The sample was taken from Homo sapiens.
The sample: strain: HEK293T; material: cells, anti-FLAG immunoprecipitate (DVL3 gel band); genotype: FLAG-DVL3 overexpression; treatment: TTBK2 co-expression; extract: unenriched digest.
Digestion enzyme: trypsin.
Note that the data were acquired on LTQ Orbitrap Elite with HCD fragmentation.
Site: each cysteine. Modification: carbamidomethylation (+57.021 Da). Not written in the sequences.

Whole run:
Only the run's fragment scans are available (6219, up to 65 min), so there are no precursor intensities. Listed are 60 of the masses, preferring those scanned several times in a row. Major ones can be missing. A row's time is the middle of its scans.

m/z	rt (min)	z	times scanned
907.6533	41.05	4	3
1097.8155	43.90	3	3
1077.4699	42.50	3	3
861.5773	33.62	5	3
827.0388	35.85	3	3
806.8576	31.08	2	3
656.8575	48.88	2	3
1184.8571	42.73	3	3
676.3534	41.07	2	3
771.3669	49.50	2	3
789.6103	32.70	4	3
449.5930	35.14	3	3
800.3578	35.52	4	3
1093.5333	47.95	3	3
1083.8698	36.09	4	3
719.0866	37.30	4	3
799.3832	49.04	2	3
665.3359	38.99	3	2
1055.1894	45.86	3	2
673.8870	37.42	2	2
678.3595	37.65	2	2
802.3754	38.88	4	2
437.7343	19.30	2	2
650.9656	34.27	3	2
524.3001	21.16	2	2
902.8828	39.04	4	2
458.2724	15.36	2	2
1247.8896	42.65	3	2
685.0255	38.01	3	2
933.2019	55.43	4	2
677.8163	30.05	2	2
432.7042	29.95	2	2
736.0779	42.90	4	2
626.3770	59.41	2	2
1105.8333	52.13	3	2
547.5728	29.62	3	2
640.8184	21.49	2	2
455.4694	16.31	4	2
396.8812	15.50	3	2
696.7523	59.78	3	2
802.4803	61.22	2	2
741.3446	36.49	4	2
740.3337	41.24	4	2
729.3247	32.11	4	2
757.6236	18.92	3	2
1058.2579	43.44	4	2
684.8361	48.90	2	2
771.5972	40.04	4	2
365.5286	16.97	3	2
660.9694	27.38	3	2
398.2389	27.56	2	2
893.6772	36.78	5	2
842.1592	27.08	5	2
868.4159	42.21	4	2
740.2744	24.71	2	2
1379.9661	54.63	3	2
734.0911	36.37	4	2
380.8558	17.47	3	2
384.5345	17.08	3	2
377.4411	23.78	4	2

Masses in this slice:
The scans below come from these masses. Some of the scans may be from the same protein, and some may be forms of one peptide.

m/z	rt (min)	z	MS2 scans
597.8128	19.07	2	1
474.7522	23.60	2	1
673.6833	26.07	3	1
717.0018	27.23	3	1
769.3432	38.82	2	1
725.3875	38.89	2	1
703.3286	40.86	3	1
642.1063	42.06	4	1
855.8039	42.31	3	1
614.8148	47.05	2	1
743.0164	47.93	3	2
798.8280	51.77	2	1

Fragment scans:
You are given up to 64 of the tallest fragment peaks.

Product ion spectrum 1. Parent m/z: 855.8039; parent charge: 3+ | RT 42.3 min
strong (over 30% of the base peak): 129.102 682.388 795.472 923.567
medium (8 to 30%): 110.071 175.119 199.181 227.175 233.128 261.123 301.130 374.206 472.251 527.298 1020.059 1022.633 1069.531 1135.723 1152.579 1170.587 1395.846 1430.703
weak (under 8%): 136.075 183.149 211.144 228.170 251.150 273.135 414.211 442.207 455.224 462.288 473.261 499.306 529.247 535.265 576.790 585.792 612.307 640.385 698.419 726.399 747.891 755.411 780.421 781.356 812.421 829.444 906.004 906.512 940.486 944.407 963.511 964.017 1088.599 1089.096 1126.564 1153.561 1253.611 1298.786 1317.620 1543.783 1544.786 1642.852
Interpreted peaks:
175.119	y1 +R
472.251	y4 +PAE
682.388	y6 +PL
795.472	y7 +L
923.567	y8 +K
462.288	y8++
1022.633	y9 +V
1135.723	y10 +L
1298.786	y11 +Y
1395.846	y12 +P
698.419	y12++
906.004	y16++
963.511	y17++ +D
1020.059	y18++ +L
1088.599	y19++ +H
780.421	y20+++ +Y
227.175	b2 +II
527.298	b4 +YH
640.385	b5 +L
755.411	b6 +D
812.421	b7 +G
940.486	b8 +Q
1069.531	b9 +E
535.265	b9++
1170.587	b10 +T
585.792	b10++
1430.703	b12 +PY
1543.783	b13 +L
1642.852	b14 +V
455.224	y4-NH3
1152.579	b10-H2O
1153.561	b10-NH3
576.790	b10-H2O++
199.181	a2
499.306	a4
183.149	int(LP-CO)
211.144	int(LP)
228.170	int(VK)
233.128	int(PY-CO)
251.150	int(HL)
261.123	int(PY)
273.135	int(YH-CO)
301.130	int(YH)
374.206	int(PYL)
414.211	int(IYH)
110.071	H immonium
136.075	Y immonium
906.512	y16++ isotope
964.017	y17++ isotope
1089.096	y19++ isotope
1544.786	b13 isotope
Best hit: IIYHLDGQETPYLVKLPLPAER [99%]
Protein: Segment polarity protein dishevelled homolog DVL-3 (DVL3, Q92997)

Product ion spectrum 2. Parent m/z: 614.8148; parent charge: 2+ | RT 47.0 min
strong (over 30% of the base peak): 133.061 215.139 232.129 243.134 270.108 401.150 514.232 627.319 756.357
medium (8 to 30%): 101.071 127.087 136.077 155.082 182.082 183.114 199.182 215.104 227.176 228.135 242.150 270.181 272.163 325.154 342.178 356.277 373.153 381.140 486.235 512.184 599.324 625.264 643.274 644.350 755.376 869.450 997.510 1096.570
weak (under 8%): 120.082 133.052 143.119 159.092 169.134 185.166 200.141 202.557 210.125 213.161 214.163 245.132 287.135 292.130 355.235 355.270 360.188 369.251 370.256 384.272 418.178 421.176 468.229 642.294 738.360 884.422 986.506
Interpreted peaks:
133.061	y1 +N
232.129	y2 +V
360.188	y3 +Q
986.506	y9
243.134	b2 +IE
643.274	b6
756.357	b7 +L
869.450	b8 +L
997.510	b9 +Q
1096.570	b10 +V
215.104	y2-NH3
342.178	y3-H2O
625.264	b6-H2O
215.139	a2
270.108	int(PGD)
355.235	int(LLQ)
401.150	int(PGDM)
514.232	int(PGDML)
627.319	int(PGDMLL)
101.071	Q immonium
Best hit: IEPGDMLLQVN [99%]
Protein: Segment polarity protein dishevelled homolog DVL-3 (DVL3, Q92997) (or a close relative)

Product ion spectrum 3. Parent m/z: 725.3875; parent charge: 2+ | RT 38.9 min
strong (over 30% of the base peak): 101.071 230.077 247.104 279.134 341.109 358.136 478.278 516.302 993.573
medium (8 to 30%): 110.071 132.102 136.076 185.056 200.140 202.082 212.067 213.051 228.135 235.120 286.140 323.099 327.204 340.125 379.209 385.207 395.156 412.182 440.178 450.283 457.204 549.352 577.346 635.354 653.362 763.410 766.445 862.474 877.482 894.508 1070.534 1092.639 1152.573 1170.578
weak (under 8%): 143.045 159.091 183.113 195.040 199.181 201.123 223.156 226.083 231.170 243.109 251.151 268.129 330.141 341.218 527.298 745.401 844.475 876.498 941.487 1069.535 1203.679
Interpreted peaks:
132.102	y1 +L
231.170	y2 +V
516.302	y5 +PST
653.362	y6 +H
766.445	y7 +L
894.508	y8 +Q
993.573	y9 +V
1092.639	y10 +V
230.077	b2 +DN
358.136	b3 +Q
457.204	b4 +V
635.354	y6-H2O
876.498	y8-H2O
877.482	y8-NH3
1203.679	y11-NH3
212.067	b2-H2O
213.051	b2-NH3
340.125	b3-H2O
341.109	b3-NH3
440.178	b4-NH3
202.082	a2
330.141	a3
183.113	int(TV-H2O)
200.140	int(QV-CO)
201.123	int(TV)
223.156	int(LH-CO)
228.135	int(QV)
235.120	int(HP)
243.109	int(NQ)
251.151	int(LH)
268.129	int(PST-H2O)
286.140	int(PST)
327.204	int(QVV)
341.218	int(VQL)
379.209	int(QLH)
385.207	int(PSTV)
478.278	int(VQLH)
101.071	Q immonium
110.071	H immonium
Best hit: DNQVVQLHPSTVL [99%]
Protein: ATP-dependent RNA helicase DHX15 (DHX15, O43143)

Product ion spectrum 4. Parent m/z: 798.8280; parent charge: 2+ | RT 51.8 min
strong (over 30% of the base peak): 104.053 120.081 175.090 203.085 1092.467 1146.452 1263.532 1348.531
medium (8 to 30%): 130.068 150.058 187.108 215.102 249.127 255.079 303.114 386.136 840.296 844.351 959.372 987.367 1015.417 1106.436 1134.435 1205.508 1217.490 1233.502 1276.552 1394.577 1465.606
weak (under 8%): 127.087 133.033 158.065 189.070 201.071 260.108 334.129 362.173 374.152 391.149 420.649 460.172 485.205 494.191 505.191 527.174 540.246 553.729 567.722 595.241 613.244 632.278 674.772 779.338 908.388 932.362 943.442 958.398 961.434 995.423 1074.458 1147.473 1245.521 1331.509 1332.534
Interpreted peaks:
150.058	y1 +M
249.127	y2 +V
386.136	y3 +D[Cation:Na]
485.205	y4 +V
632.278	y5 +F
779.338	y6 +F
908.388	y7 +E
995.423	y8 +S
1092.467	y9 +P
1263.532	y11 +GN
1394.577	y12 +M
1465.606	y13 +A
203.085	b2 +MA
334.129	b3 +M
391.149	b4 +G
505.191	b5 +N
1348.531	b12
1074.458	y9-H2O
1245.521	y11-H2O
1331.509	b12-NH3
175.090	a2
189.070	int(MG)
260.108	int(AMG)
303.114	int(MGN)
374.152	int(AMGN)
104.053	M immonium
120.081	F immonium
Best hit: MAMGNPSEFFVDVM + a sodium ion in place of a proton (+21.982 Da) (site open) [90%]
Protein: Segment polarity protein dishevelled homolog DVL-3 (DVL3, Q92997) (or a close relative)

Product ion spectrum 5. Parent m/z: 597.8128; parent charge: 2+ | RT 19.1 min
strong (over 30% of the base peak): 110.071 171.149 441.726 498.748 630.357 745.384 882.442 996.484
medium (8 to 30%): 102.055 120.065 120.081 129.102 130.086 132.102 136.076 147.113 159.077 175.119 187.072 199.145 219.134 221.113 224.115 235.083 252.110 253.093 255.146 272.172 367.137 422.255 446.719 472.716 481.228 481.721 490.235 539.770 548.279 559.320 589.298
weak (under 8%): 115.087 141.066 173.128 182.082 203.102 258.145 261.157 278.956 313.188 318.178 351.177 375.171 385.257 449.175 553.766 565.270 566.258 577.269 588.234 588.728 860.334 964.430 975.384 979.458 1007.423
Interpreted peaks:
175.119	y1 +R
272.172	y2 +P
385.257	y3 +I
559.320	y5 +SS
630.357	y6 +A
745.384	y7 +D
882.442	y8 +H
441.726	y8++
996.484	y9 +N
498.748	y9++
548.279	y10++ +V
199.145	b2 +VV
313.188	b3 +N
565.270	b5 +HD
255.146	y2-NH3
979.458	y9-NH3
490.235	y9-NH3++
539.770	y10-NH3++
171.149	a2
589.298	parent-NH3++
141.066	int(AS-H2O)
159.077	int(AS)
187.072	int(DA)
224.115	int(NH-CO)
252.110	int(NH)
253.093	int(HD)
351.177	int(VNH)
367.137	int(NHD)
110.071	H immonium
Best hit: VVNHDASSIPR [99%]
Protein: RNA cytosine C(5)-methyltransferase NSUN2 (NSUN2, Q08J23)

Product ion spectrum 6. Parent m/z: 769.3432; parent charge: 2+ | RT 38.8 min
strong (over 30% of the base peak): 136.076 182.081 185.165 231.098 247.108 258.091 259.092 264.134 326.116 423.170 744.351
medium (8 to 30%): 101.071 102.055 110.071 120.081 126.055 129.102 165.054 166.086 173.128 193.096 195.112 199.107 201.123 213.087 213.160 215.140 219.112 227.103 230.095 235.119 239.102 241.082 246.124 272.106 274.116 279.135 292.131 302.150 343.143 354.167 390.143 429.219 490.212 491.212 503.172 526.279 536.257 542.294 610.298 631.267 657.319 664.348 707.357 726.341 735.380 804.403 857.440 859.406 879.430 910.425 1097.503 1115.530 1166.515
Interpreted peaks:
166.086	y1 +F
326.116	y2 +C
423.170	y3 +P
536.257	y4 +L
664.348	y5 +K
735.380	y6 +A
1166.515	y10
259.092	b2 +EE
1115.530	b10
241.082	b2-H2O
354.167	b3-H2O
1097.503	b10-H2O
102.055	a1
231.098	a2
120.081	F immonium
Best hit: EEISDDNAKLPCF [99%]
Protein: Segment polarity protein dishevelled homolog DVL-3 (DVL3, Q92997)

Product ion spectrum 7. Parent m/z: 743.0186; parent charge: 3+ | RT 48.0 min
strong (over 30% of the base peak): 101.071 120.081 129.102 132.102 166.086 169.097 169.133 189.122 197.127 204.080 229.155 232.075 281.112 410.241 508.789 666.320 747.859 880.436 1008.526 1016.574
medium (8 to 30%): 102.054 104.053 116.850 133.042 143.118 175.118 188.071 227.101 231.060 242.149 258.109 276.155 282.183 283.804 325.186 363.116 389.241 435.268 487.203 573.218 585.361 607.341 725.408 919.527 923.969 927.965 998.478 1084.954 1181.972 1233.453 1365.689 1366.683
Interpreted peaks:
175.118	y1 +R
435.268	y3 +FL
880.436	y7
1008.526	y8 +K
1365.689	y11 +DEI
747.859	y12++ +E
998.478	y16++
232.075	b2 +CA
363.116	b3 +M
923.969	y15-H2O++
133.042	a1
204.080	a2
487.203	int(IEDE)
101.071	Q immonium
102.054	E immonium
104.053	M immonium
120.081	F immonium
1366.683	y11 isotope
Best hit: CAMEQIEDEIKGCLDFLR [85%]
Protein: Threonine--tRNA ligase 1, cytoplasmic (TARS1, P26639)

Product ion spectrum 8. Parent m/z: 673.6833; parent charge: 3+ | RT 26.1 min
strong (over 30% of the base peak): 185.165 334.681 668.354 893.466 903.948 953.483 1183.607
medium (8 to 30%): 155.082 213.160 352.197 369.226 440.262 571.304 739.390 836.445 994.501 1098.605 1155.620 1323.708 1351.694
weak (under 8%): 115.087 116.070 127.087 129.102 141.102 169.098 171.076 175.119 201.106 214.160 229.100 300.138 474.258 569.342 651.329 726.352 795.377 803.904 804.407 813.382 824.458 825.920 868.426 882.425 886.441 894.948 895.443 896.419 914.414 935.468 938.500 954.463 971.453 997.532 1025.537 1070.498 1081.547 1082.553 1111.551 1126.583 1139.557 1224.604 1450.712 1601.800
Interpreted peaks:
175.119	y1 +R
369.226	y3 +PP
440.262	y4 +A
571.304	y5 +M
668.354	y6 +P
334.681	y6++
739.390	y7 +A
836.445	y8 +P
893.466	y9 +G
1081.547	y11 +ST
1450.712	y15
803.904	y16++ +R
868.426	y17++ +E
903.948	y18++ +A
953.483	y19++ +V
213.160	b2 +IV
569.342	b5 +AER
824.458	b8 +PGT
938.500	b9 +N
1025.537	b10 +S
1126.583	b11 +T
1183.607	b12 +G
1351.694	b14 +PA
825.920	b17++ +PMA
352.197	y3-NH3
651.329	y6-NH3
894.948	y18-H2O++
895.443	y18-NH3++
185.165	a2
1323.708	a14
127.087	int(PG-CO)
141.102	int(PA-CO)
155.082	int(PG)
169.098	int(PA)
201.106	int(PM-CO)
229.100	int(PM)
300.138	int(APM)
804.407	y16++ isotope
1082.553	y11 isotope
Best hit: IVAERPGTNSTGPAPMAPPR [99%]
Protein: Transcription intermediary factor 1-beta (TRIM28, Q13263)

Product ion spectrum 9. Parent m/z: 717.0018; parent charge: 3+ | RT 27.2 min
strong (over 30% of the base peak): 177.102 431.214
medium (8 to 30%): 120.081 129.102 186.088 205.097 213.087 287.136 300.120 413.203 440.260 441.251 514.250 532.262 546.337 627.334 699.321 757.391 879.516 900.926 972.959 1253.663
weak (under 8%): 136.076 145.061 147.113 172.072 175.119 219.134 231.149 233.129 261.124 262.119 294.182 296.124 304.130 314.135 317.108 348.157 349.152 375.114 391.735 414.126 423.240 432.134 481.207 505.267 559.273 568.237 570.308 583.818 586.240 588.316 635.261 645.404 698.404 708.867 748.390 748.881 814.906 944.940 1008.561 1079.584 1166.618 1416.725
Interpreted peaks:
175.119	y1 +R
546.337	y5
645.404	y6 +V
391.735	y7++ +H
879.516	y8 +P
440.260	y8++
1008.561	y9 +E
1166.618	y11 +SA
583.818	y11++
1253.663	y12 +S
627.334	y12++
1416.725	y13 +Y
708.867	y13++
757.391	y14++ +P
814.906	y15++ +D
900.926	y17++ +GD
972.959	y19++ +GS
205.097	b2 +GF
262.119	b3 +G
349.152	b4 +S
748.390	y14-H2O++
748.881	y14-NH3++
177.102	a2
145.061	int(GS)
213.087	int(DP)
233.129	int(PY-CO)
261.124	int(PY)
317.108	int(GSGD)
348.157	int(PYS)
375.114	int(SGDD)
120.081	F immonium
136.076	Y immonium
Best hit: GFGSGDDPYSSAEPHVSGVKR [99%]
Protein: Transcription intermediary factor 1-beta (TRIM28, Q13263)

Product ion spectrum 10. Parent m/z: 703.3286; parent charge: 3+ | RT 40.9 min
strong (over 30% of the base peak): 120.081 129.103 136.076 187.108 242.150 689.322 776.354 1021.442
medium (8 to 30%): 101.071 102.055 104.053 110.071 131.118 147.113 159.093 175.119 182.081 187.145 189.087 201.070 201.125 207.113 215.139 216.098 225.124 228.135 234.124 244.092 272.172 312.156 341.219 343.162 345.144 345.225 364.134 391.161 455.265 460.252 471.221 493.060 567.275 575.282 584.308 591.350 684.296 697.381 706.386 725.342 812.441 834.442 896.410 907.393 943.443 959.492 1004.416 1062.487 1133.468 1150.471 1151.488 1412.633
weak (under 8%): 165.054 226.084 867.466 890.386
Interpreted peaks:
175.119	y1 +R
345.225	y3 +AV
460.252	y4 +D
575.282	y5 +D
689.322	y6 +N
776.354	y7 +S
907.393	y8 +M
1021.442	y9 +N
1150.471	y10 +E
242.150	b2 +LQ
341.219	b3 +V
455.265	b4 +N
584.308	b5 +E
697.381	b6 +I
1004.416	y9-NH3
1133.468	y10-NH3
225.124	b2-NH3
567.275	b5-NH3
216.098	int(NE-CO)
226.084	int(NE-H2O)
228.135	int(QV)
244.092	int(NE)
343.162	int(VNE)
391.161	int(NFE)
471.221	int(QVNE)
101.071	Q immonium
102.055	E immonium
104.053	M immonium
120.081	F immonium
Best hit: LQVNEINFENMSNDDAVR [99%]
Protein: Segment polarity protein dishevelled homolog DVL-3 (DVL3, Q92997)

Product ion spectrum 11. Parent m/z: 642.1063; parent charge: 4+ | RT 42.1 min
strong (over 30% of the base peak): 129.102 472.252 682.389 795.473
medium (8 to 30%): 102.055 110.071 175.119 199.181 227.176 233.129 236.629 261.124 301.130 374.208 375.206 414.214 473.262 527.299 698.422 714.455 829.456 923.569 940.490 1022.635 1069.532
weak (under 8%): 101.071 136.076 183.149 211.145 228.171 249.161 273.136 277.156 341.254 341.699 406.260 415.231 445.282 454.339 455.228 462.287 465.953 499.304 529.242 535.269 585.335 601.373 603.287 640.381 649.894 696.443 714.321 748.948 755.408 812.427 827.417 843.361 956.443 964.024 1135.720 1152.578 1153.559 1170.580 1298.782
Same neutral mass as scan 1, in a different charge state and at about the same time. Shared peaks include scan 1's y6, y7, y8, y8++, y9, y10, y11 and y12++.
Interpreted peaks:
175.119	y1 +R
472.252	y4 +PAE
236.629	y4++
585.335	y5 +L
682.389	y6 +P
341.699	y6++
795.473	y7 +L
923.569	y8 +K
462.287	y8++
1022.635	y9 +V
1135.720	y10 +L
1298.782	y11 +Y
649.894	y11++
698.422	y12++ +P
465.953	y12+++
748.948	y13++ +T
227.176	b2 +II
527.299	b4 +YH
640.381	b5 +L
755.408	b6 +D
812.427	b7 +G
940.490	b8 +Q
1069.532	b9 +E
535.269	b9++
1170.580	b10 +T
455.228	y4-NH3
1152.578	b10-H2O
1153.559	b10-NH3
199.181	a2
499.304	a4
183.149	int(LP-CO)
211.145	int(LP)
228.171	int(VK)
233.129	int(PY-CO)
249.161	int(IY-CO)
261.124	int(PY)
273.136	int(YH-CO)
277.156	int(IY)
301.130	int(YH)
341.254	int(LVK)
374.208	int(PYL)
414.214	int(IYH)
454.339	int(LVKL)
529.242	int(YHLD)
601.373	int(PYLVK)
714.455	int(PYLVKL)
101.071	Q immonium
102.055	E immonium
110.071	H immonium
136.076	Y immonium
Best hit: IIYHLDGQETPYLVKLPLPAER [99%]
Protein: Segment polarity protein dishevelled homolog DVL-3 (DVL3, Q92997)

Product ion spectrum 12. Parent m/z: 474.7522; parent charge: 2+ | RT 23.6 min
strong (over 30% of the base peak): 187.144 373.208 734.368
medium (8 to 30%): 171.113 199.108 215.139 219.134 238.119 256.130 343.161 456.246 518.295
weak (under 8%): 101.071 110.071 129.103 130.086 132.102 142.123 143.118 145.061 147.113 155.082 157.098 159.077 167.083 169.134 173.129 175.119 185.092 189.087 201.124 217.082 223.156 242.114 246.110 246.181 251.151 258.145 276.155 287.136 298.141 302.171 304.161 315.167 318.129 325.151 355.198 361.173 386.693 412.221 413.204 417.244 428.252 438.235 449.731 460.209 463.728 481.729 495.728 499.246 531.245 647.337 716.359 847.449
Interpreted peaks:
175.119	y1 +R
304.161	y2 +E
417.244	y3 +I
518.295	y4 +T
647.337	y5 +E
734.368	y6 +S
847.449	y7 +I
215.139	b2 +TI
302.171	b3 +S
287.136	y2-NH3
315.167	y5-H2O++
716.359	y6-H2O
413.204	b4-H2O
187.144	a2
173.129	int(IS-CO)
189.087	int(SE-CO)
201.124	int(IS)
217.082	int(SE)
318.129	int(SET)
Best hit: TISETIER [99%]
Protein: Threonine--tRNA ligase 1, cytoplasmic (TARS1, P26639)

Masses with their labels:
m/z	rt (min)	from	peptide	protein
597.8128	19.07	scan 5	VVNHDASSIPR	NSUN2
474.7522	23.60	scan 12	TISETIER	TARS1
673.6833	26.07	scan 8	IVAERPGTNSTGPAPMAPPR	TRIM28
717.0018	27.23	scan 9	GFGSGDDPYSSAEPHVSGVKR	TRIM28
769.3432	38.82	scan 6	EEISDDNAKLPCF	DVL3
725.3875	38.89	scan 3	DNQVVQLHPSTVL	DHX15
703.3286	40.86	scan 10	LQVNEINFENMSNDDAVR	DVL3
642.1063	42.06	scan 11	IIYHLDGQETPYLVKLPLPAER	DVL3
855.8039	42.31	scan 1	IIYHLDGQETPYLVKLPLPAER	DVL3
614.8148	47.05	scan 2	IEPGDMLLQVN	DVL3 (or a close relative)
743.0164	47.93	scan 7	CAMEQIEDEIKGCLDFLR	TARS1
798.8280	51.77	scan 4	MAMGNPSEFFVDVM with a sodium ion in place of a proton (+21.982 Da); the site is not settled	DVL3 (or a close relative)

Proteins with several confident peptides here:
- Scans 1, 2, 4, 6, 10 and 11: 5 peptides of Segment polarity protein dishevelled homolog DVL-3 (DVL3, Q92997). These scans cover residues 6-27, 58-70, 293-317 and 703-716 of its 716 residues. 2 of the peptides could also come from a close relative.
- Scans 7 and 12: 2 peptides of Threonine--tRNA ligase 1, cytoplasmic (TARS1, P26639). These scans cover residues 467-484 and 700-707 of its 723 residues.
- Scans 8 and 9: 2 peptides of Transcription intermediary factor 1-beta (TRIM28, Q13263). These scans cover residues 408-427 and 450-470 of its 835 residues.